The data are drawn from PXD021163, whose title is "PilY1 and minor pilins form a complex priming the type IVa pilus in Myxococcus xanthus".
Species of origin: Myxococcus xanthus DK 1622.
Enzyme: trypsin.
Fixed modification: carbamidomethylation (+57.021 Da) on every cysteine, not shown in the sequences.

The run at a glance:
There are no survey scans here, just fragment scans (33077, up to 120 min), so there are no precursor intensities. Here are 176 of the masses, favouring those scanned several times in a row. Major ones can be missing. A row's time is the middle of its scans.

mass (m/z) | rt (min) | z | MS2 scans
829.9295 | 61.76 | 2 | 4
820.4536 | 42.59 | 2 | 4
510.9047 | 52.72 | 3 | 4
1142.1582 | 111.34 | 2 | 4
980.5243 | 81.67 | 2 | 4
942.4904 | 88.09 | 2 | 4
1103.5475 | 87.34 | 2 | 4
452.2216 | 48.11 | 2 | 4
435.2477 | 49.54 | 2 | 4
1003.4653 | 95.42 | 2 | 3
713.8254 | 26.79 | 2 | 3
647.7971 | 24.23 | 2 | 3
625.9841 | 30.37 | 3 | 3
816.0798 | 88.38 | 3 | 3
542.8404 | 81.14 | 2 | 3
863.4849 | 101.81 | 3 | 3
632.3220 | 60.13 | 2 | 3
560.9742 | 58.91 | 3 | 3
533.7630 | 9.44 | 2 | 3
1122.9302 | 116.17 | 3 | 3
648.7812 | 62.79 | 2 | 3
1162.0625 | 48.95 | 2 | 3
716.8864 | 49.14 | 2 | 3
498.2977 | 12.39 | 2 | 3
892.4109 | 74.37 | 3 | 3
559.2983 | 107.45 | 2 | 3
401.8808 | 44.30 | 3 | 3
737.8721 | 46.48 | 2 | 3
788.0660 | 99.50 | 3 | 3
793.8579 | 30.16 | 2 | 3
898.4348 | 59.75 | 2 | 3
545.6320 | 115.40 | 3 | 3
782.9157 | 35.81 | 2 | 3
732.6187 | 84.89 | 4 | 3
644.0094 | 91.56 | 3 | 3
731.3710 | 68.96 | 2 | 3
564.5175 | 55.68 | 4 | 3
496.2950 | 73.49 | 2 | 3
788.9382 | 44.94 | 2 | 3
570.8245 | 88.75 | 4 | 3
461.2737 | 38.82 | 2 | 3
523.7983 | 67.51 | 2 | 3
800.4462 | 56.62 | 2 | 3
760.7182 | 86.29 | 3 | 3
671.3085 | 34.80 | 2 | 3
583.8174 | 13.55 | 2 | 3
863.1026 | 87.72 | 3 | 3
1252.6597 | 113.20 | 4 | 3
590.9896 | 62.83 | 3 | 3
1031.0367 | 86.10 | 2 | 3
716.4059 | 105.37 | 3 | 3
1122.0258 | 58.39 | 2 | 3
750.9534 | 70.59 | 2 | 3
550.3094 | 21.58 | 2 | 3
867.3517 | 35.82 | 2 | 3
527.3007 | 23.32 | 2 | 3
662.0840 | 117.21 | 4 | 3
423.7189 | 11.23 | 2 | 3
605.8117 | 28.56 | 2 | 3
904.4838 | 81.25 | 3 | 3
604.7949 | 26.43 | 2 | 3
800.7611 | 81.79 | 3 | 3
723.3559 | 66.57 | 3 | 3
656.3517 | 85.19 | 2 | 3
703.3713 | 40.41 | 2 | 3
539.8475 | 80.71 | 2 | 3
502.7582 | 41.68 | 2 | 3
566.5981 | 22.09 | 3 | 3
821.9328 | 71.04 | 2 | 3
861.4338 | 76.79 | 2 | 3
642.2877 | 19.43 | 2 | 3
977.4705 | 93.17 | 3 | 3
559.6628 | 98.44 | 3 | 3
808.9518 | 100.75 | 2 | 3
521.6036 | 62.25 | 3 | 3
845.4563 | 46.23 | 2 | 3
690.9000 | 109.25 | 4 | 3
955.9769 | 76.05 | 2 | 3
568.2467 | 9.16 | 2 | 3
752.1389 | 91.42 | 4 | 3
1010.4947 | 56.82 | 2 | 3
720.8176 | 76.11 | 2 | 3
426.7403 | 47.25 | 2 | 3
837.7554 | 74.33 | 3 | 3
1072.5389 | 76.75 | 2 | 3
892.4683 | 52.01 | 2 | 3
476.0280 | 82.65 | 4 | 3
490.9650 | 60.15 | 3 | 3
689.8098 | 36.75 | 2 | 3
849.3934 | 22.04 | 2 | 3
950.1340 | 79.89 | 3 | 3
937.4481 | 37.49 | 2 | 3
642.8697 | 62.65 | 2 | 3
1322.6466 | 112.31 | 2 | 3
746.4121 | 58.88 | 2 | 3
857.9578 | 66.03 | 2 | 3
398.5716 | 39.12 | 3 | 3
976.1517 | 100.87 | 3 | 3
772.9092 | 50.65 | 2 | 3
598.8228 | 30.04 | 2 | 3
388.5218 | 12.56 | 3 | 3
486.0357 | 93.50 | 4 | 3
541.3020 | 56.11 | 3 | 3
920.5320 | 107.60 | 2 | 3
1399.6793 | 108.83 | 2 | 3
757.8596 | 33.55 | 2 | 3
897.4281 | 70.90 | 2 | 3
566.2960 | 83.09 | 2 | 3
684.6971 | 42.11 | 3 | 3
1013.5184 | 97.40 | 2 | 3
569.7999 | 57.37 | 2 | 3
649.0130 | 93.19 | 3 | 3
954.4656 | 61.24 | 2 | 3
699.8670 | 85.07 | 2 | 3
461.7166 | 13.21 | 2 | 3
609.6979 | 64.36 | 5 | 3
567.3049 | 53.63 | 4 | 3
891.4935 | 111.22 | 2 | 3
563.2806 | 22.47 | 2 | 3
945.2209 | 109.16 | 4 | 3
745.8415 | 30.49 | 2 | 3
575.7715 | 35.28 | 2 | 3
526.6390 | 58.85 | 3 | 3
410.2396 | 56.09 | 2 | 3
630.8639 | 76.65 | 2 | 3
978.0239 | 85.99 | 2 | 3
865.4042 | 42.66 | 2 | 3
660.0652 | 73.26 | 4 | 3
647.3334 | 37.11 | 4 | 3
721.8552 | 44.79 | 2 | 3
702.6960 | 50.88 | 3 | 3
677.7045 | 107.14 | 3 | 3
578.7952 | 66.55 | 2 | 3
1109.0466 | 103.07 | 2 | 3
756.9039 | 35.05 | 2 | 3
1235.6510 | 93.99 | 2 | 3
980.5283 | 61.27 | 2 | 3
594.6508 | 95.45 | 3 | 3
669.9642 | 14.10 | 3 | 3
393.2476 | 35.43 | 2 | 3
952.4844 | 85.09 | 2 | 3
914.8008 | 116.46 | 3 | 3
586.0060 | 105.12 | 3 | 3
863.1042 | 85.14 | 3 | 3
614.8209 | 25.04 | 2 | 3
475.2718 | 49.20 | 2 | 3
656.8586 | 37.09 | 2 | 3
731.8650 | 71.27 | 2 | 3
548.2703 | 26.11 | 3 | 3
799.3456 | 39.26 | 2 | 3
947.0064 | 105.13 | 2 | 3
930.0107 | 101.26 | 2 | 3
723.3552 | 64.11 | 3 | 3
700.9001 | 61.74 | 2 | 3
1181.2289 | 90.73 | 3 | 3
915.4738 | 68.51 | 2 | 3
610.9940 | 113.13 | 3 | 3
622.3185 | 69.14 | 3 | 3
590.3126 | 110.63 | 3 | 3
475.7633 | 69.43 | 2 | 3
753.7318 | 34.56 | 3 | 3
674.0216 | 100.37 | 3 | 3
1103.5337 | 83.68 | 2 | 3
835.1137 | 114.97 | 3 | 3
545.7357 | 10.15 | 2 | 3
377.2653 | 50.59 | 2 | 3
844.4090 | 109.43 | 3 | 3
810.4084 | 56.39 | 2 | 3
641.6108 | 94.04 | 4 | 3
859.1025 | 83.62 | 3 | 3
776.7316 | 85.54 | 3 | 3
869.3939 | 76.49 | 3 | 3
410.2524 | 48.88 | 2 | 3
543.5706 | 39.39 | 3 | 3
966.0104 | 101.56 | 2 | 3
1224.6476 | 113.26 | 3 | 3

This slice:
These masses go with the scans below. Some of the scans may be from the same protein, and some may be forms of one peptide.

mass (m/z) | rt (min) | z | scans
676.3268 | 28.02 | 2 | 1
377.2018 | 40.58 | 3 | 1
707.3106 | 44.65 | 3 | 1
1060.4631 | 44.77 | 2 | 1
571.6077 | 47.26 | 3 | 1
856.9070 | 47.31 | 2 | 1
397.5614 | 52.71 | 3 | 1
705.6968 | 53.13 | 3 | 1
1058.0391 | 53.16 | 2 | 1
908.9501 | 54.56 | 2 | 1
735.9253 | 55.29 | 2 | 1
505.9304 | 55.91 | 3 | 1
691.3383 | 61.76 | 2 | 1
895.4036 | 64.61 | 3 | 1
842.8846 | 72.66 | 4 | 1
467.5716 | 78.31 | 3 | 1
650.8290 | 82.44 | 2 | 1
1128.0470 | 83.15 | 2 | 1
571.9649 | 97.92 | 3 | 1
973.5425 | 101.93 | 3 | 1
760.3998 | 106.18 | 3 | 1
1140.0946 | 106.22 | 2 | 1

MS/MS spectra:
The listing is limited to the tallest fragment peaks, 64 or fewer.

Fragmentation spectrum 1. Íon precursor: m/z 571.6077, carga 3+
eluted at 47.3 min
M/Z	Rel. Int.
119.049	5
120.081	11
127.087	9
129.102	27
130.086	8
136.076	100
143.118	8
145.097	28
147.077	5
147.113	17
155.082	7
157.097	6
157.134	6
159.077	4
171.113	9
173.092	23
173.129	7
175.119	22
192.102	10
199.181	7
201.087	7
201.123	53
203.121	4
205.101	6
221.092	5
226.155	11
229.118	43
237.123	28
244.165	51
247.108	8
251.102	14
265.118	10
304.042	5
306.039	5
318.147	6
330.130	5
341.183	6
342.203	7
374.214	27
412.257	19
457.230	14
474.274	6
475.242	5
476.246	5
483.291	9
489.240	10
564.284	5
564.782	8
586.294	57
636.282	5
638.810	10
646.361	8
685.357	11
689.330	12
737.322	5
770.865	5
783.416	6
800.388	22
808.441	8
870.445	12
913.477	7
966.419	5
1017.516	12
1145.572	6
Identified fragments: 147.113 y1+ | 244.165 y2+ | 412.257 y4+ | 483.291 y5+ | 646.361 y6+ | 783.416 y7+ | 870.445 y8+ | 1017.516 y9+ | 1145.572 y10+ | 638.810 y11++ | 689.330 y12++ | 770.865 y13++ | 173.092 b2+ | 129.102 y1-H2O+ | 130.086 y1-NH3+ | 226.155 y2-H2O+ | 564.284 y10-H2O++ | 564.782 y10-NH3++ | 155.082 b2-H2O+ | 318.147 b3-H2O+ | 145.097 a2+ | 237.123 internal TY-CO | 247.108 internal TY-H2O | 265.118 internal TY | 120.081 Imm-F | 136.076 Imm-Y
Putative IDs:
* ATYTMQFSHYAPAPK (confidence 99%)
From: Elongation factor G 2 (fusA2, Q1D777)

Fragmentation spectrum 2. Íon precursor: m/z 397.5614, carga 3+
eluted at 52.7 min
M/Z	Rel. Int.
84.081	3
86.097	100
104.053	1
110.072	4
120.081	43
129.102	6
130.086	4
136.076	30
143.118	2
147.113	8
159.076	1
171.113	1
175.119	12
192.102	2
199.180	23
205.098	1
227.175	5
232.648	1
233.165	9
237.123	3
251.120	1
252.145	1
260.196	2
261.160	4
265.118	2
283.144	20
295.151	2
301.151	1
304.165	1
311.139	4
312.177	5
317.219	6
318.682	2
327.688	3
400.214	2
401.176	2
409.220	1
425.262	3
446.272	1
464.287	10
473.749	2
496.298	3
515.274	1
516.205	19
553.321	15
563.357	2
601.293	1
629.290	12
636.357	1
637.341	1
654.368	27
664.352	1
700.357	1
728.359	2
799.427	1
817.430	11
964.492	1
Identified fragments: 175.119 y1+ | 312.177 y2+ | 425.262 y3+ | 496.298 y4+ | 553.321 y5+ | 654.368 y6+ | 327.688 y6++ | 817.430 y7+ | 409.220 y7++ | 964.492 y8+ | 227.175 b2+ | 295.151 y2-NH3+ | 636.357 y6-H2O+ | 637.341 y6-NH3+ | 318.682 y6-H2O++ | 799.427 y7-H2O+ | 400.214 y7-H2O++ | 473.749 y8-H2O++ | 199.180 a2+ | 159.076 internal TG | 233.165 internal LF-CO | 237.123 internal YT-CO | 261.160 internal LF | 265.118 internal YT | 283.144 internal FY-CO | 311.139 internal FY | 86.097 Imm-L/I | 110.072 Imm-H | 120.081 Imm-F | 136.076 Imm-Y
Putative IDs:
* ILFYTGAIHR (confidence 99%)
From: Elongation factor G 2 (fusA2, Q1D777)
Another precursor seems to contribute: DREDLVFGIK, 3+, precursor 397.88. Ions: 147.113 y1+ | 260.196 y2+ | 317.219 y3+ | 401.176 b3+ | 464.287 y4+ | 516.205 b4+ | 563.357 y5+ | 629.290 b5+ | 728.359 b6+

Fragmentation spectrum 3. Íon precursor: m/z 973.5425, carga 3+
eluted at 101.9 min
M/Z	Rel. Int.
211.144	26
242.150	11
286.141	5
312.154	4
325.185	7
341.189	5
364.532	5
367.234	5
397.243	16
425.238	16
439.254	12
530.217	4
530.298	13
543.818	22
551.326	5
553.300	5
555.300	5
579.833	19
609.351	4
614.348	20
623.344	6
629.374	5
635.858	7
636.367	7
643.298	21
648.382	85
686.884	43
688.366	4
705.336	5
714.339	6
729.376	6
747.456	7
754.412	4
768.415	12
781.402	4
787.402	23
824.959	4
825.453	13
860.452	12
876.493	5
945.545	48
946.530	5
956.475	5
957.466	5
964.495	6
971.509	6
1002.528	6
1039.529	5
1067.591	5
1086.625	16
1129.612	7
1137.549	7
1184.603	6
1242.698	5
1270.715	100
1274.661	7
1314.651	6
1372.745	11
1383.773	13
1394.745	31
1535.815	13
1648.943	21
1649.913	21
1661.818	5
Identified fragments: 341.189 y3+ | 551.326 y5+ | 648.382 y6+ | 747.456 y7+ | 876.493 y8+ | 1086.625 y10+ | 543.818 y10++ | 1270.715 y12+ | 635.858 y12++ | 1383.773 y13+ | 530.298 b10++ | 579.833 b11++ | 629.374 b12++ | 1372.745 b13+ | 686.884 b13++ | 1535.815 b14+ | 768.415 b14++ | 824.959 b15++ | 211.144 internal PL | 286.141 internal DAV | 325.185 internal VQP | 439.254 internal PLLD
Putative IDs:
* HKGVQPLLDAVVDYLPSPLEVPPIHGK (confidence 90%)
From: Elongation factor G 2 (fusA2, Q1D777)

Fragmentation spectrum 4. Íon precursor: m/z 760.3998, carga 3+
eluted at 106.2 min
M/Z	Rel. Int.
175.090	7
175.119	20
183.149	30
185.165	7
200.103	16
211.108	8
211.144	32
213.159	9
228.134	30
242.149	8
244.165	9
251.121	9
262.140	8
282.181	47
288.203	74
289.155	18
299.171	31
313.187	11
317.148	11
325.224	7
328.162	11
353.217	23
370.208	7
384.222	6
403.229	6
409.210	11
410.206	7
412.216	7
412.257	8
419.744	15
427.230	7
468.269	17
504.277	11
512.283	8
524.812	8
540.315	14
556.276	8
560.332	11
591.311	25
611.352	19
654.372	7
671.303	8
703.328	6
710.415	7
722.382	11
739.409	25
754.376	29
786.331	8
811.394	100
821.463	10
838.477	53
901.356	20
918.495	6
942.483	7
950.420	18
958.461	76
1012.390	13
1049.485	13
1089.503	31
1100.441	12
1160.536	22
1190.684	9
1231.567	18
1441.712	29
Identified fragments: 175.119 y1+ | 288.203 y2+ | 403.229 y3+ | 504.277 y4+ | 591.311 y5+ | 754.376 y6+ | 811.394 y7+ | 958.461 y8+ | 1089.503 y9+ | 1160.536 y10+ | 1231.567 y11+ | 1441.712 y13+ | 228.134 b2+ | 299.171 b3+ | 412.257 b4+ | 540.315 b5+ | 611.352 b6+ | 739.409 b7+ | 838.477 b8+ | 1190.684 b12+ | 211.108 b2-NH3+ | 722.382 b7-NH3+ | 918.495 b9-NH3+ | 183.149 internal PL-CO | 200.103 internal QA | 211.144 internal PL | 242.149 internal IQ | 282.181 internal PLA | 313.187 internal QAI | 328.162 internal QAQ | 353.217 internal PLAA | 384.222 internal AIQA | 427.230 internal QAQV
Putative IDs:
* VQAIQAQVPLAAMFGYSTDLR (confidence 99%)
From: Elongation factor G 2 (fusA2, Q1D777)
Another precursor seems to contribute: SPNIFFEDVMAQDDDFFDK, 3+, precursor 760.67. Ions: 262.140 y2+ | 409.210 y3+ | 412.216 b4+ | 556.276 y4+ | 671.303 y5+ | 786.331 y6+ | 901.356 y7+ | 950.420 b8+

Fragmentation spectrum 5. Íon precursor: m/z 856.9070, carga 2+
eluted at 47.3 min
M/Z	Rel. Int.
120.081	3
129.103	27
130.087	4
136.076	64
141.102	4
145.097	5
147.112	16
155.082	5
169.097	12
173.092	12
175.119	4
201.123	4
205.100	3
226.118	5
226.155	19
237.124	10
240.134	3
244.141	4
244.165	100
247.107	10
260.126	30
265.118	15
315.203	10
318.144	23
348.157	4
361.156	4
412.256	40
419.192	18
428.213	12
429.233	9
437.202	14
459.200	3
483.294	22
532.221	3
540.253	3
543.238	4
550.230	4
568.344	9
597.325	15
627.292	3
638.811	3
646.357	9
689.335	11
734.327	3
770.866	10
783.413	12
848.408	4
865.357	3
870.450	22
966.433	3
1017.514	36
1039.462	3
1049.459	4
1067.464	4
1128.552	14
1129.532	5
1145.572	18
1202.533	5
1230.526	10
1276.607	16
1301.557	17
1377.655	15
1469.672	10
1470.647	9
The same neutral mass as scan 1, at another charge and at about the same time. Shared peaks include scan 1's y6+, y7+, y8+, y9+, y10+, y11++, y12++ and y13++.
Identified fragments: 147.112 y1+ | 244.165 y2+ | 315.203 y3+ | 412.256 y4+ | 483.294 y5+ | 646.357 y6+ | 783.413 y7+ | 870.450 y8+ | 1017.514 y9+ | 1145.572 y10+ | 1276.607 y11+ | 638.811 y11++ | 1377.655 y12+ | 689.335 y12++ | 770.866 y13++ | 173.092 b2+ | 437.202 b4+ | 1067.464 b9+ | 1230.526 b10+ | 1301.557 b11+ | 129.103 y1-H2O+ | 130.087 y1-NH3+ | 226.155 y2-H2O+ | 1128.552 y10-NH3+ | 155.082 b2-H2O+ | 318.144 b3-H2O+ | 419.192 b4-H2O+ | 550.230 b5-H2O+ | 1049.459 b9-H2O+ | 145.097 a2+ | 1039.462 a9+ | 1202.533 a10+ | 141.102 internal AP-CO | 169.097 internal AP | 237.124 internal TY-CO | 240.134 internal APA | 247.107 internal TY-H2O | 265.118 internal TY | 361.156 internal TMQ | 459.200 internal SHYA | 120.081 Imm-F | 136.076 Imm-Y
Putative IDs:
* ATYTMQFSHYAPAPK (confidence 99%)
From: Elongation factor G 2 (fusA2, Q1D777)

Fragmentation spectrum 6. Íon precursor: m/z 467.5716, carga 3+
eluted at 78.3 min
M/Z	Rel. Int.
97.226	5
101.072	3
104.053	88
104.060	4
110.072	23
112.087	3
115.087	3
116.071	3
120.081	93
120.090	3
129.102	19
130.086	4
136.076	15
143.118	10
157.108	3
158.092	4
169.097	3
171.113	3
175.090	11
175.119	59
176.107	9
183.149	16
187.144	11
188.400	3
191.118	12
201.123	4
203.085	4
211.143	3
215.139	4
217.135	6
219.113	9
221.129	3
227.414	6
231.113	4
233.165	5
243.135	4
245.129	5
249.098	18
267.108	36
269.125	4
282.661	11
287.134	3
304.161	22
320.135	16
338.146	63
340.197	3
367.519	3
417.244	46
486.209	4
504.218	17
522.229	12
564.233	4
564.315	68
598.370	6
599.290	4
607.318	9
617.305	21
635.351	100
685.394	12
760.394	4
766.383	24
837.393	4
Identified fragments: 175.119 y1+ | 304.161 y2+ | 417.244 y3+ | 564.315 y4+ | 282.661 y4++ | 635.351 y5+ | 267.108 b2+ | 338.146 b3+ | 522.229 b5+ | 837.393 b8+ | 157.108 y1-H2O+ | 158.092 y1-NH3+ | 287.134 y2-NH3+ | 249.098 b2-H2O+ | 320.135 b3-H2O+ | 504.218 b5-H2O+ | 617.305 b6-H2O+ | 169.097 internal AP | 175.090 internal MA-CO | 191.118 internal AF-CO | 201.123 internal SL | 203.085 internal MA | 215.139 internal LE-CO | 219.113 internal AF | 243.135 internal LE | 104.053 Imm-M | 110.072 Imm-H | 112.087 Imm-R-NH3 | 120.081 Imm-F
Putative IDs:
* EHAPSLMAFLER (confidence 99%)
From: Sodium ABC transporter, permease protein (MXAN_6826, Q1CXD0)

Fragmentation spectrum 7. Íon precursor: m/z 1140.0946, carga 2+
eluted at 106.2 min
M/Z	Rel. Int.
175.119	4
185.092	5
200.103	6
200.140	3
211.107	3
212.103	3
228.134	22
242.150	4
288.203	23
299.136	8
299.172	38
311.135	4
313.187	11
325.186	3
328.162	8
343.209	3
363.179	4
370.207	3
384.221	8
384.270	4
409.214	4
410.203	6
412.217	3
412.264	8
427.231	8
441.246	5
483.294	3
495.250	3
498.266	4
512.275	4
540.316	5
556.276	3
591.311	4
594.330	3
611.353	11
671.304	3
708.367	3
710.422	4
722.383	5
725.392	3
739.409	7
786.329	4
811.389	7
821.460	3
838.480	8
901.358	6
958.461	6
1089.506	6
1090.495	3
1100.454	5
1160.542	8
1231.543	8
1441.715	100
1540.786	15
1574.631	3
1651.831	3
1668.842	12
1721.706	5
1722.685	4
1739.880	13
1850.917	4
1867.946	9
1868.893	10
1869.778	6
The same neutral mass as scan 4, at another charge and at about the same time. Recurring here: that scan's y1+, y2+, y5+, y7+, y8+, y9+, y10+ and y13+.
Identified fragments: 175.119 y1+ | 288.203 y2+ | 591.311 y5+ | 811.389 y7+ | 958.461 y8+ | 1089.506 y9+ | 1160.542 y10+ | 1441.715 y13+ | 1540.786 y14+ | 1668.842 y15+ | 1739.880 y16+ | 1867.946 y17+ | 228.134 b2+ | 299.172 b3+ | 540.316 b5+ | 611.353 b6+ | 739.409 b7+ | 838.480 b8+ | 1651.831 y15-NH3+ | 1850.917 y17-NH3+ | 211.107 b2-NH3+ | 594.330 b6-NH3+ | 722.383 b7-NH3+ | 821.460 b8-NH3+ | 200.140 a2+ | 200.103 internal QA | 242.150 internal IQ | 313.187 internal QAI | 325.186 internal QVP | 328.162 internal QAQ | 427.231 internal QAQV | 441.246 internal QAIQ
Putative IDs:
* VQAIQAQVPLAAMFGYSTDLR (confidence 99%)
From: Elongation factor G 2 (fusA2, Q1D777)
Another precursor seems to contribute: SPNIFFEDVMAQDDDFFDK, 2+, precursor 1140.50. Ions: 185.092 b2+ | 299.136 b3+ | 412.217 b4+ | 556.276 y4+ | 671.304 y5+ | 786.329 y6+ | 901.358 y7+ | 1100.454 y9+ | 1574.631 y13+ | 1721.706 y14+

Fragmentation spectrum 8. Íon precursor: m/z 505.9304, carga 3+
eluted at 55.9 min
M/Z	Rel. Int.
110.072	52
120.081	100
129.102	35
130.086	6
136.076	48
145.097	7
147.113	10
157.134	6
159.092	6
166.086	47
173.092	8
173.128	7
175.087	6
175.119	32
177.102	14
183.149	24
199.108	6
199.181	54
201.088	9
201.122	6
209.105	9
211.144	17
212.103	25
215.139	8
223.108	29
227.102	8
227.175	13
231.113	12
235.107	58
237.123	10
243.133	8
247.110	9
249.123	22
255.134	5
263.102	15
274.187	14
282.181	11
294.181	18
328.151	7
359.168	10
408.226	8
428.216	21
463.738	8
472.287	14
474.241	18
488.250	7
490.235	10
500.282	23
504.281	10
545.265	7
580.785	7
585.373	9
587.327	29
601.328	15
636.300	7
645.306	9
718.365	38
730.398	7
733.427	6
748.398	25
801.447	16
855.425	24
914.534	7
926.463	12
Identified fragments: 175.119 y1+ | 474.241 y4+ | 587.327 y5+ | 718.365 y6+ | 855.425 y7+ | 428.216 y7++ | 926.463 y8+ | 463.738 y8++ | 545.265 y9++ | 580.785 y10++ | 645.306 y11++ | 227.175 b2+ | 636.300 y11-H2O++ | 199.181 a2+ | 110.072 Imm-H | 136.076 Imm-Y
Putative IDs:
* LLEAYAHMLGNQR (confidence 99%)
From: Sodium ABC transporter, permease protein (MXAN_6826, Q1CXD0)

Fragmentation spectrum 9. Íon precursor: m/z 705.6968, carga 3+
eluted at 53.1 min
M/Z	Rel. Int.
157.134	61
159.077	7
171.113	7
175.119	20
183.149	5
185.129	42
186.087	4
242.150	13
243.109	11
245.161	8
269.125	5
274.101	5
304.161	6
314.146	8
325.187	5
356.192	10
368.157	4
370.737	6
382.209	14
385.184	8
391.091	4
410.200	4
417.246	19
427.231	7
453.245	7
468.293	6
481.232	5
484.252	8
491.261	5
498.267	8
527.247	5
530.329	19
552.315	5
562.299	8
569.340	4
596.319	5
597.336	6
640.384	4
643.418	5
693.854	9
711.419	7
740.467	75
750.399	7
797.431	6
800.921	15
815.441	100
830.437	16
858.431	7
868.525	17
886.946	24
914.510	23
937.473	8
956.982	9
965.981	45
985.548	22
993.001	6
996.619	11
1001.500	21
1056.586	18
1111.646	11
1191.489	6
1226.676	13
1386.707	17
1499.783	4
Identified fragments: 175.119 y1+ | 304.161 y2+ | 417.246 y3+ | 530.329 y4+ | 643.418 y5+ | 740.467 y6+ | 370.737 y6++ | 868.525 y7+ | 996.619 y8+ | 1111.646 y9+ | 1226.676 y10+ | 1386.707 y11+ | 693.854 y11++ | 1499.783 y12+ | 750.399 y12++ | 800.921 y13++ | 858.431 y14++ | 886.946 y15++ | 937.473 y16++ | 965.981 y17++ | 1001.500 y18++ | 185.129 b2+ | 242.150 b3+ | 956.982 y17-H2O++ | 325.187 b4-H2O+ | 382.209 b5-H2O+ | 157.134 a2+ | 159.077 internal GT | 274.101 internal TGD | 391.091 internal CDD
Putative IDs:
* LAGTGDTLCDDKQPIILER (confidence 99%)
From: Elongation factor G 2 (fusA2, Q1D777)
Another precursor seems to contribute: LGGQAAVPGVAGTWK, 2+, precursor 706.39. Ions: 171.113 b2+ | 356.192 b4+ | 427.231 b5+ | 491.261 y4+ | 498.267 b6+ | 562.299 y5+ | 597.336 b7+ | 815.441 y8+ | 914.510 y9+ | 985.548 y10+ | 1056.586 y11+

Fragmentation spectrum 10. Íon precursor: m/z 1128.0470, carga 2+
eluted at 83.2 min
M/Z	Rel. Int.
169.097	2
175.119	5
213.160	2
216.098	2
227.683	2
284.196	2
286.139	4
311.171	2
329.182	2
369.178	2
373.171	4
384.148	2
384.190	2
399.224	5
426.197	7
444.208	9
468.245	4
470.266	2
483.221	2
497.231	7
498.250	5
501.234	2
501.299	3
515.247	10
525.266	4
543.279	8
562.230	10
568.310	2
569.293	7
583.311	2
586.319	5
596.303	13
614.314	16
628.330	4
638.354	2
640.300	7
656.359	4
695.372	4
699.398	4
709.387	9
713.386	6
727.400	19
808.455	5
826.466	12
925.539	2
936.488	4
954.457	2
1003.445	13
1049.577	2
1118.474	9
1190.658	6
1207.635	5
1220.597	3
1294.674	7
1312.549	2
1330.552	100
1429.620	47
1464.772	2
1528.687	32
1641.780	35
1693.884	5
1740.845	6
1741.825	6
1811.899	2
Identified fragments: 175.119 y1+ | 640.300 y6+ | 1003.445 y9+ | 1118.474 y10+ | 1330.552 y12+ | 1429.620 y13+ | 1528.687 y14+ | 1641.780 y15+ | 1740.845 y16+ | 1811.899 y17+ | 216.098 b3+ | 329.182 b4+ | 444.208 b5+ | 515.247 b6+ | 614.314 b7+ | 727.400 b8+ | 826.466 b9+ | 925.539 b10+ | 1312.549 y12-H2O+ | 311.171 b4-H2O+ | 426.197 b5-H2O+ | 497.231 b6-H2O+ | 596.303 b7-H2O+ | 709.387 b8-H2O+ | 808.455 b9-H2O+ | 586.319 a7+ | 213.160 internal VL | 284.196 internal AVL | 286.139 internal DAV | 373.171 internal GSLD | 399.224 internal LDAV
Putative IDs:
* AGSLDAVLVVPDDYAESYSAGR (confidence 99%)
From: Sodium ABC transporter, permease protein (MXAN_6826, Q1CXD0)

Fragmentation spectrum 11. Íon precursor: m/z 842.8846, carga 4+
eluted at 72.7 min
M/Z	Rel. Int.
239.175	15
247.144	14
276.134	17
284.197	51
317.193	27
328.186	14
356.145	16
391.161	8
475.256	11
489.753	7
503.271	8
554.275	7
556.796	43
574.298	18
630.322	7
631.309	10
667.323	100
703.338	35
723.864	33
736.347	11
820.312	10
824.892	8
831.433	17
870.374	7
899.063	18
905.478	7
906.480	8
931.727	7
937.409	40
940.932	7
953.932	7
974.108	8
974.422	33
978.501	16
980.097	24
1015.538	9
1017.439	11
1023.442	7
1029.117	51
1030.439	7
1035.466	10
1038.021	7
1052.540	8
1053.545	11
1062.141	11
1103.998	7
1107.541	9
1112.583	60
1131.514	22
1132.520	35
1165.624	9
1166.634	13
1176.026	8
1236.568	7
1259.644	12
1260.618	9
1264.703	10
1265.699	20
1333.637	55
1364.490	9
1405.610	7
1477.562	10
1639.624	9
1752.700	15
Identified fragments: 317.193 y3+ | 574.298 y6+ | 703.338 y7+ | 831.433 y8+ | 978.501 y9+ | 489.753 y9++ | 1107.541 y10+ | 554.275 y10++ | 1333.637 y12+ | 667.323 y12++ | 723.864 y13++ | 824.892 y15++ | 953.932 y17++ | 1035.466 y18++ | 1103.998 y19++ | 1176.026 y21++ | 899.063 y24+++ | 1405.610 y25++ | 937.409 y25+++ | 980.097 y26+++ | 1029.117 y27+++ | 1062.141 y28+++ | 284.197 b3+ | 247.144 internal VF | 276.134 internal FQ | 356.145 internal PEE | 391.161 internal FQD | 631.309 internal PEEFK
Putative IDs:
* ALVFQDSEQGSHYEESDIPEEFKEAADAAR (confidence 99%)
From: Elongation factor G 2 (fusA2, Q1D777)
Another precursor seems to contribute: LREYETIFLVKPDLTDDNVDK, 3+, precursor 841.77. Ions: 905.478 b7+ | 1052.540 b8+ | 1131.514 y10+ | 1165.624 b9+

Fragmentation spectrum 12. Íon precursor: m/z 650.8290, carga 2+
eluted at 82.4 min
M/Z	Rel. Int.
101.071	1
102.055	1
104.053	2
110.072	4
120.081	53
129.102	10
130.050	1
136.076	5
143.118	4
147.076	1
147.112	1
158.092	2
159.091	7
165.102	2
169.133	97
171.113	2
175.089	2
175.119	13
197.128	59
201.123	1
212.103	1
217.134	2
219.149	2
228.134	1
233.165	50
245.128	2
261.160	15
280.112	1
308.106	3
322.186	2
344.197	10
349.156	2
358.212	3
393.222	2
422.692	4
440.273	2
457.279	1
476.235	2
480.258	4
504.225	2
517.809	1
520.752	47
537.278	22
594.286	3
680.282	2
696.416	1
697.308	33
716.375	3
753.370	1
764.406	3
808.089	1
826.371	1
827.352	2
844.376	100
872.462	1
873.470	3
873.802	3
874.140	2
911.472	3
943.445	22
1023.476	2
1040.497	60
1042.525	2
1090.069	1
Identified fragments: 175.119 y1+ | 322.186 y2+ | 393.222 y3+ | 480.258 y4+ | 537.278 y5+ | 697.308 y6+ | 349.156 y6++ | 844.376 y7+ | 422.692 y7++ | 943.445 y8+ | 1040.497 y9+ | 520.752 y9++ | 594.286 y10++ | 261.160 b2+ | 358.212 b3+ | 457.279 b4+ | 158.092 y1-NH3+ | 680.282 y6-NH3+ | 826.371 y7-H2O+ | 827.352 y7-NH3+ | 1023.476 y9-NH3+ | 233.165 a2+ | 169.133 internal PV-CO | 197.128 internal PV | 217.134 internal FP-CO | 245.128 internal FP | 280.112 internal FC-CO | 308.106 internal FC | 344.197 internal FPV | 504.225 internal PVFC | 120.081 Imm-F
Putative IDs:
* LFPVFCGSAFR (confidence 99%)
From: Elongation factor G 2 (fusA2, Q1D777)

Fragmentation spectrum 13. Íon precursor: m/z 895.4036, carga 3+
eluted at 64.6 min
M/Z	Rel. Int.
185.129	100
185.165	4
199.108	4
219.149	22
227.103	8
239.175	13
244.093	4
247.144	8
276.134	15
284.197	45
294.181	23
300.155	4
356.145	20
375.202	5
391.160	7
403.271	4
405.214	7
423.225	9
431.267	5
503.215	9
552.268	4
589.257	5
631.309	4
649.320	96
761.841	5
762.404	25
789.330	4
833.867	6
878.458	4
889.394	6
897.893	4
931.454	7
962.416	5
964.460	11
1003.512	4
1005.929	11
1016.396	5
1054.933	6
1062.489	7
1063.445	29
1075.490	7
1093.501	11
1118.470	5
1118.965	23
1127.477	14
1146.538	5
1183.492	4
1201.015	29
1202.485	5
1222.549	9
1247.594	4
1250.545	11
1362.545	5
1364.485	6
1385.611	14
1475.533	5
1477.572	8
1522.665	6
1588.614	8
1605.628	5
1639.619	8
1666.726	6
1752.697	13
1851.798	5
Against scan 11, this peptide measures about 684.32 Da lighter. Shared peaks include that scan's b3+. Moved by the same mass, divided by the ion's charge: that scan's y9+ to 294.181 (y2+ here), y10+ to 423.225 (y3+ here), y12+ to 649.320 (y5+ here), y19++ to 761.841 (y12++ here), y21++ to 833.867 (y14++ here).
Identified fragments: 294.181 y2+ | 423.225 y3+ | 552.268 y4+ | 649.320 y5+ | 762.404 y6+ | 964.460 y8+ | 1093.501 y9+ | 1222.549 y10+ | 1385.611 y11+ | 1522.665 y12+ | 761.841 y12++ | 1666.726 y14+ | 833.867 y14++ | 897.893 y15++ | 962.416 y16++ | 1005.929 y17++ | 1063.445 y18++ | 1127.477 y19++ | 1201.015 y20++ | 1250.545 y21++ | 185.129 b2+ | 284.197 b3+ | 431.267 b4+ | 405.214 y3-H2O+ | 631.309 y5-H2O+ | 1054.933 y18-NH3++ | 1118.470 y19-H2O++ | 1118.965 y19-NH3++ | 403.271 a4+ | 889.394 p-H2O+++ | 199.108 internal PE-CO | 219.149 internal VF-CO | 227.103 internal PE | 244.093 internal QD | 247.144 internal VF | 276.134 internal FQ | 356.145 internal PEE | 375.202 internal VFQ | 391.160 internal FQD | 503.215 internal PEEF
Putative IDs:
* ALVFQDSEQGSHYEESDIPEEFK (confidence 99%)
From: Elongation factor G 2 (fusA2, Q1D777)

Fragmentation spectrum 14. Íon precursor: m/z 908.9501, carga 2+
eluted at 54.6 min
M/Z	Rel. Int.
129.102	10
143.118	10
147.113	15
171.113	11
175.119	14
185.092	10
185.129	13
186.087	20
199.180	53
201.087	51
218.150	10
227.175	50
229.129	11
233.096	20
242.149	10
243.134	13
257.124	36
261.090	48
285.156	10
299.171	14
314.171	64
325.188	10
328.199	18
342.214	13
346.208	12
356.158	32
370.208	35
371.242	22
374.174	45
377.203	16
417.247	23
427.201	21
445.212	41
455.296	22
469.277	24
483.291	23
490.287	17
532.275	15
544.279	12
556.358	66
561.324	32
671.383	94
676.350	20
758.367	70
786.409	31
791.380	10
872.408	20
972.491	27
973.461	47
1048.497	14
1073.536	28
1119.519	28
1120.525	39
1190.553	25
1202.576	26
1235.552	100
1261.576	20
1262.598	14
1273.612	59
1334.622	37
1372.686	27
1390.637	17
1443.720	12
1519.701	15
Identified fragments: 147.113 y1+ | 377.203 y3+ | 490.287 y4+ | 561.324 y5+ | 676.350 y6+ | 791.380 y7+ | 1119.519 y10+ | 1190.553 y11+ | 1390.637 y13+ | 201.087 b2+ | 314.171 b3+ | 129.102 y1-H2O+ | 1120.525 y10+ isotope
Putative IDs:
* AELLEAAAEQDDALTEK (confidence 90%)
From: Elongation factor G 2 (fusA2, Q1D777)

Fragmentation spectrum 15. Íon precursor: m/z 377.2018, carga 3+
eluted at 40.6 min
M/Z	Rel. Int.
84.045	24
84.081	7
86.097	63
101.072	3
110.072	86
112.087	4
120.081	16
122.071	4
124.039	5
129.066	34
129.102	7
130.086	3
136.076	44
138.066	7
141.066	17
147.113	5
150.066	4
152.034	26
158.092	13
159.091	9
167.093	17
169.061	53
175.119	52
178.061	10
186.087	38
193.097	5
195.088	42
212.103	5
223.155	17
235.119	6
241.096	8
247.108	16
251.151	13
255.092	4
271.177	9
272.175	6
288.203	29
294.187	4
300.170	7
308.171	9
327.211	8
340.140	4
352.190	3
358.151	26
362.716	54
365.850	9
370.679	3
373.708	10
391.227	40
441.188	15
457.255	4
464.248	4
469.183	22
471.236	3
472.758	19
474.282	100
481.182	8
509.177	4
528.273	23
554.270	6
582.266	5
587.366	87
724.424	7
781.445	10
Identified fragments: 175.119 y1+ | 288.203 y2+ | 474.282 y3+ | 587.366 y4+ | 294.187 y4++ | 724.424 y5+ | 362.716 y5++ | 781.445 y6+ | 391.227 y6++ | 472.758 y7++ | 186.087 b2+ | 271.177 y2-NH3+ | 457.255 y3-NH3+ | 464.248 y7-NH3++ | 528.273 y8-NH3++ | 169.061 b2-NH3+ | 158.092 a2+ | 167.093 internal GH-CO | 195.088 internal GH | 223.155 internal HI-CO | 251.151 internal HI | 272.175 internal IW-CO | 300.170 internal IW | 308.171 internal GHI | 358.151 internal YGH | 471.236 internal YGHI | 84.045 Imm-Q-NH3 | 86.097 Imm-L/I | 101.072 Imm-Q | 110.072 Imm-H | 112.087 Imm-R-NH3 | 136.076 Imm-Y | 159.091 Imm-W
Putative IDs:
* GQYGHIWLR (confidence 99%)
From: Elongation factor G 2 (fusA2, Q1D777)

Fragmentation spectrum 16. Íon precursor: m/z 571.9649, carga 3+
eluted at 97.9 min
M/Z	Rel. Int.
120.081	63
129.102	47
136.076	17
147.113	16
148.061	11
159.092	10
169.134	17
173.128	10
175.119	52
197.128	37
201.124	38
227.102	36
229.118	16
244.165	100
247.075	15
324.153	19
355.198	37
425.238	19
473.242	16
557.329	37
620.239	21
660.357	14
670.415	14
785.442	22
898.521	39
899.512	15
Identified fragments: 147.113 y1+ | 244.165 y2+ | 557.329 y5+ | 670.415 y6+ | 785.442 y7+ | 898.521 y8+ | 247.075 b2+ | 620.239 b5+ | 129.102 y1-H2O+ | 355.198 y3-H2O+ | 169.134 internal PV-CO | 197.128 internal PV | 201.124 internal ID-CO | 227.102 internal PE | 229.118 internal ID | 324.153 internal PEP | 425.238 internal PVID | 120.081 Imm-F
Putative IDs:
* MDFPEPVIDIAIEPK (confidence 99%)
From: Elongation factor G 2 (fusA2, Q1D777)

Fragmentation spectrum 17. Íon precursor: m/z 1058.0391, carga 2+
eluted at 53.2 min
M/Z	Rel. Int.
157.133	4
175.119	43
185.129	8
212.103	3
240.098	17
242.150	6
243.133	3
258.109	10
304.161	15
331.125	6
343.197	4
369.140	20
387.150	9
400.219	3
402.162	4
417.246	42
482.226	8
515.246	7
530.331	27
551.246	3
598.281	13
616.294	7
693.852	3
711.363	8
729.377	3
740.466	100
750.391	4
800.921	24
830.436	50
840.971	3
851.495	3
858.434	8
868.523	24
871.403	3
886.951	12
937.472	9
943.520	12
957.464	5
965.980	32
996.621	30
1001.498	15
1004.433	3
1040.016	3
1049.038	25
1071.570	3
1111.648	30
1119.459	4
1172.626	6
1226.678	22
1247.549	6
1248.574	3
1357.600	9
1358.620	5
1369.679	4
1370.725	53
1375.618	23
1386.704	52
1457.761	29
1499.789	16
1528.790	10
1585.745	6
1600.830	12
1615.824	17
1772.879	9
The same neutral mass as scan 9, in a different charge state and at about the same time. Recurring here: that scan's y12+, y12++, y13++, y14++, y15++, y16++, y17++ and y18++.
Identified fragments: 175.119 y1+ | 304.161 y2+ | 417.246 y3+ | 530.331 y4+ | 740.466 y6+ | 868.523 y7+ | 996.621 y8+ | 1111.648 y9+ | 1226.678 y10+ | 1386.704 y11+ | 693.852 y11++ | 1499.789 y12+ | 750.391 y12++ | 1600.830 y13+ | 800.921 y13++ | 858.434 y14++ | 1772.879 y15+ | 886.951 y15++ | 937.472 y16++ | 965.980 y17++ | 1001.498 y18++ | 185.129 b2+ | 242.150 b3+ | 343.197 b4+ | 400.219 b5+ | 515.246 b6+ | 616.294 b7+ | 729.377 b8+ | 1004.433 b10+ | 1119.459 b11+ | 1247.549 b12+ | 1375.618 b13+ | 1585.745 b15+ | 851.495 y7-NH3+ | 1369.679 y11-NH3+ | 957.464 y17-NH3++ | 598.281 b7-H2O+ | 711.363 b8-H2O+ | 871.403 b9-H2O+ | 1357.600 b13-H2O+ | 157.133 a2+ | 1049.038 p-H2O++ | 243.133 internal LE | 331.125 internal GTGD
Putative IDs:
* LAGTGDTLCDDKQPIILER (confidence 99%)
From: Elongation factor G 2 (fusA2, Q1D777)

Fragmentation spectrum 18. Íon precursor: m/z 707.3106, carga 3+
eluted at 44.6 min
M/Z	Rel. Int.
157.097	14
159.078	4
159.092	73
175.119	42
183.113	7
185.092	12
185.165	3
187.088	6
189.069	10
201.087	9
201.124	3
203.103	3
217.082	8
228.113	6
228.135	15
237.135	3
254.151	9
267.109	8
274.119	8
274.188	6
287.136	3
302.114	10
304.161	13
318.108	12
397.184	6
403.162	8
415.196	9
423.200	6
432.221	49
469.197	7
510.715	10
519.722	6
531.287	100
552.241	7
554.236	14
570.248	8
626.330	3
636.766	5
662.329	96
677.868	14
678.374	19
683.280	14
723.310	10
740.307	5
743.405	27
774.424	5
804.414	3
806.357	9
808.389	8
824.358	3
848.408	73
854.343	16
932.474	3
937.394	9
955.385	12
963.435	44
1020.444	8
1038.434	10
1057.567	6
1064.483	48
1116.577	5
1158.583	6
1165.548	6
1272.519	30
Identified fragments: 175.119 y1+ | 304.161 y2+ | 432.221 y3+ | 531.287 y4+ | 662.329 y5+ | 848.408 y6+ | 963.435 y7+ | 1064.483 y8+ | 189.069 b2+ | 318.108 b3+ | 554.236 b5+ | 683.280 b6+ | 740.307 b7+ | 854.343 b8+ | 955.385 b9+ | 1272.519 b12+ | 636.766 b12++ | 287.136 y2-NH3+ | 415.196 y3-NH3+ | 937.394 b9-H2O+ | 469.197 b9-H2O++ | 1038.434 b10-H2O+ | 519.722 b10-H2O++ | 570.248 b11-H2O++ | 185.092 internal TT-H2O | 203.103 internal TT | 217.082 internal TD | 228.135 internal VQ | 237.135 internal VH | 267.109 internal HE | 274.119 internal DW-CO | 302.114 internal DW | 403.162 internal TDW | 423.200 internal GEVH | 159.092 Imm-W
Putative IDs:
* MGEVHEGNTTTDWMVQER (confidence 99%)
From: Elongation factor G 2 (fusA2, Q1D777)

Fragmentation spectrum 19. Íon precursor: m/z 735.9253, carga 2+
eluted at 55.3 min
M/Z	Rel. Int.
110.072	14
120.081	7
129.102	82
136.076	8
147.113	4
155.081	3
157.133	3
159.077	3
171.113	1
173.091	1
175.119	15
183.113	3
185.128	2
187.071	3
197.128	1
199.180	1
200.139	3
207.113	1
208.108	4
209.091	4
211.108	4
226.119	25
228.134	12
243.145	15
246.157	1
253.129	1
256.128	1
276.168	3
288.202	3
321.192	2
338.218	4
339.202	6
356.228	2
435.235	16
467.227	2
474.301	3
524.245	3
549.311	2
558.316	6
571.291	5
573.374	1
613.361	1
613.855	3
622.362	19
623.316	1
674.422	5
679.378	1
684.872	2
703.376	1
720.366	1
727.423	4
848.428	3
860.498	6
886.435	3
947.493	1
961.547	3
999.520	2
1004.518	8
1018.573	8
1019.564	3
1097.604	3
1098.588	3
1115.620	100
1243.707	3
Identified fragments: 175.119 y1+ | 288.202 y2+ | 474.301 y4+ | 573.374 y5+ | 674.422 y6+ | 860.498 y7+ | 961.547 y8+ | 1018.573 y9+ | 1115.620 y10+ | 558.316 y10++ | 1243.707 y11+ | 622.362 y11++ | 679.378 y12++ | 228.134 b2+ | 356.228 b3+ | 1097.604 y10-H2O+ | 1098.588 y10-NH3+ | 549.311 y10-H2O++ | 613.361 y11-H2O++ | 613.855 y11-NH3++ | 211.108 b2-NH3+ | 338.218 b3-H2O+ | 339.202 b3-NH3+ | 200.139 a2+ | 727.423 p-NH3++ | 155.081 internal PG | 159.077 internal GT | 243.145 internal NK | 256.128 internal PGT
Putative IDs:
* LNKPGTWTVSVLR (confidence 99%)
From: DUF2914 domain-containing protein (MXAN_0703, Q1DEF2)

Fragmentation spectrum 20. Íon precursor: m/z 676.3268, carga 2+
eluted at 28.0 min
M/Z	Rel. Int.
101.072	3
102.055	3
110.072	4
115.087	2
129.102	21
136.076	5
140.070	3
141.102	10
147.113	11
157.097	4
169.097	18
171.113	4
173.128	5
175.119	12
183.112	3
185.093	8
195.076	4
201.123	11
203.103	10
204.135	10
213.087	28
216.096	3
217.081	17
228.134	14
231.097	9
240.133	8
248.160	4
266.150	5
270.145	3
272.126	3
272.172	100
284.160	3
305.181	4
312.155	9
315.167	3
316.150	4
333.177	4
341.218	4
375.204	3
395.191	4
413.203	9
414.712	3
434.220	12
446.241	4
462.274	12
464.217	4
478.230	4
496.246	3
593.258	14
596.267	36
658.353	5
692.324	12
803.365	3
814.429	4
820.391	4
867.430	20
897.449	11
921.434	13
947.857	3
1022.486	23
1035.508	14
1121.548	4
Identified fragments: 147.113 y1+ | 204.135 y2+ | 333.177 y3+ | 464.217 y4+ | 593.258 y5+ | 692.324 y6+ | 820.391 y7+ | 921.434 y8+ | 1022.486 y9+ | 1121.548 y10+ | 231.097 b2+ | 129.102 y1-H2O+ | 315.167 y3-H2O+ | 316.150 y3-NH3+ | 803.365 y7-NH3+ | 213.087 b2-H2O+ | 312.155 b3-H2O+ | 413.203 b4-H2O+ | 102.055 a1+ | 203.103 a2+ | 101.072 Imm-Q
Putative IDs:
* ETVTTQVEMEGK (confidence 99%)
From: Elongation factor G 2 (fusA2, Q1D777)

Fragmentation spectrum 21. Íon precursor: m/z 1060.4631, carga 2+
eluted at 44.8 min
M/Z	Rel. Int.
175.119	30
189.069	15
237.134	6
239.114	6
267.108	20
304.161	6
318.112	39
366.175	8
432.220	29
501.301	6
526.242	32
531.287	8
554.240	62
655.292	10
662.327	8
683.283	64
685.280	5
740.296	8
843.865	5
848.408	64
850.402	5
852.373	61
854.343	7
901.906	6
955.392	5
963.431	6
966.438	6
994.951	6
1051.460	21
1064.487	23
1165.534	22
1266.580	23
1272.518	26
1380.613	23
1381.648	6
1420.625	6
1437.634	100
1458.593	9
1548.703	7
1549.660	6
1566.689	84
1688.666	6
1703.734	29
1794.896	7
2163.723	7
The same neutral mass as scan 18, at another charge and at about the same time. The peaks in common include that scan's y1+, y2+, y3+, y4+, y5+, y6+, y7+ and y8+.
Identified fragments: 175.119 y1+ | 304.161 y2+ | 432.220 y3+ | 531.287 y4+ | 662.327 y5+ | 848.408 y6+ | 963.431 y7+ | 1064.487 y8+ | 1165.534 y9+ | 1266.580 y10+ | 1380.613 y11+ | 1437.634 y12+ | 1566.689 y13+ | 1703.734 y14+ | 852.373 y14++ | 901.906 y15++ | 966.438 y16++ | 994.951 y17++ | 189.069 b2+ | 318.112 b3+ | 554.240 b5+ | 683.283 b6+ | 740.296 b7+ | 854.343 b8+ | 955.392 b9+ | 1272.518 b12+ | 1458.593 b13+ | 1420.625 y12-NH3+ | 1549.660 y13-NH3+ | 843.865 y14-NH3++ | 526.242 a5+ | 1051.460 p-H2O++ | 237.134 internal VH | 239.114 internal HE-CO | 267.108 internal HE | 366.175 internal EVH
Putative IDs:
* MGEVHEGNTTTDWMVQER (confidence 99%)
From: Elongation factor G 2 (fusA2, Q1D777)

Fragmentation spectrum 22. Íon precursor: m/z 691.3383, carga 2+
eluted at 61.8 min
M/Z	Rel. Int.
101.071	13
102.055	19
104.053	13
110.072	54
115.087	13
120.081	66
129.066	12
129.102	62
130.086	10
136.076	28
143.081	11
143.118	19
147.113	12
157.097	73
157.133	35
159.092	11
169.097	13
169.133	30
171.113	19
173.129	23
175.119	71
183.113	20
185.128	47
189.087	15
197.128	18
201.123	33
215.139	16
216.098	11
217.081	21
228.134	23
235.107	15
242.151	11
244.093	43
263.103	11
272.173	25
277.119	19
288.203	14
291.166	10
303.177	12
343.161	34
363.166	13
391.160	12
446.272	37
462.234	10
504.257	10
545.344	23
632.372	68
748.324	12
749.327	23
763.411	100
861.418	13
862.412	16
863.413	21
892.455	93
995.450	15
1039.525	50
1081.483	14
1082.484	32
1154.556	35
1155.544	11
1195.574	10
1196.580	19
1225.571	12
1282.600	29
Identified fragments: 175.119 y1+ | 288.203 y2+ | 446.272 y4+ | 545.344 y5+ | 632.372 y6+ | 763.411 y7+ | 892.455 y8+ | 1039.525 y9+ | 1154.556 y10+ | 1282.600 y12+ | 157.097 b2+ | 228.134 b3+ | 343.161 b4+ | 129.102 a2+ | 101.071 internal GA-CO | 129.066 internal GA | 197.128 internal TI-H2O | 215.139 internal TI | 235.107 internal DF-CO | 244.093 internal GAD | 263.103 internal DF | 277.119 internal FE | 391.160 internal GADF | 102.055 Imm-E | 104.053 Imm-M | 120.081 Imm-F
Putative IDs:
* VGADFEMSVGTIR (confidence 90%)
From: Elongation factor G 2 (fusA2, Q1D777)

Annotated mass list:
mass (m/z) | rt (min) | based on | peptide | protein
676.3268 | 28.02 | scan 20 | ETVTTQVEMEGK | fusA2
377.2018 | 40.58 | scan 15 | GQYGHIWLR | fusA2
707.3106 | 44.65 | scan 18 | MGEVHEGNTTTDWMVQER | fusA2
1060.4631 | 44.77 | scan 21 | MGEVHEGNTTTDWMVQER | fusA2
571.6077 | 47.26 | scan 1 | ATYTMQFSHYAPAPK | fusA2
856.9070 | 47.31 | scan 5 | ATYTMQFSHYAPAPK | fusA2
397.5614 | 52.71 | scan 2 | ILFYTGAIHR | fusA2
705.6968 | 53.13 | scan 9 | LAGTGDTLCDDKQPIILER | fusA2
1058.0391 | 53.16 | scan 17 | LAGTGDTLCDDKQPIILER | fusA2
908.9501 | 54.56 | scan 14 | AELLEAAAEQDDALTEK | fusA2
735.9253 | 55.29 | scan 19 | LNKPGTWTVSVLR | DUF2914 domain-containing protein (Q1DEF2)
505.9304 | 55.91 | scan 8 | LLEAYAHMLGNQR | Sodium ABC transporter, permease protein (Q1CXD0)
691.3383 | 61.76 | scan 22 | VGADFEMSVGTIR | fusA2
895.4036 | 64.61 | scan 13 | ALVFQDSEQGSHYEESDIPEEFK | fusA2
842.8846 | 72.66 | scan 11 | ALVFQDSEQGSHYEESDIPEEFKEAADAAR | fusA2
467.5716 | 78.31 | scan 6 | EHAPSLMAFLER | Sodium ABC transporter, permease protein (Q1CXD0)
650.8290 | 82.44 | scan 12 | LFPVFCGSAFR | fusA2
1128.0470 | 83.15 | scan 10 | AGSLDAVLVVPDDYAESYSAGR | Sodium ABC transporter, permease protein (Q1CXD0)
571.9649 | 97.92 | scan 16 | MDFPEPVIDIAIEPK | fusA2
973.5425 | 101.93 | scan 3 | HKGVQPLLDAVVDYLPSPLEVPPIHGK | fusA2
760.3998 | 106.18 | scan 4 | VQAIQAQVPLAAMFGYSTDLR | fusA2
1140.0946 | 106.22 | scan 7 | VQAIQAQVPLAAMFGYSTDLR | fusA2

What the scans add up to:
- Scans 1, 2, 3, 4, 5, 7, 9, 11, 12, 13, 14, 15, 16, 17, 18, 20, 21 and 22: 14 peptides of Elongation factor G 2 (fusA2, Q1D777). These scans cover residues 30-57, 144-156, 187-233, 258-295, 387-420, 489-500, 509-517, 645-665 and 672-686 of its 691 residues.
- Scans 6, 8 and 10: 3 peptides of Sodium ABC transporter, permease protein (MXAN_6826, Q1CXD0). These scans cover residues 62-73, 91-112 and 137-149 of its 390 residues.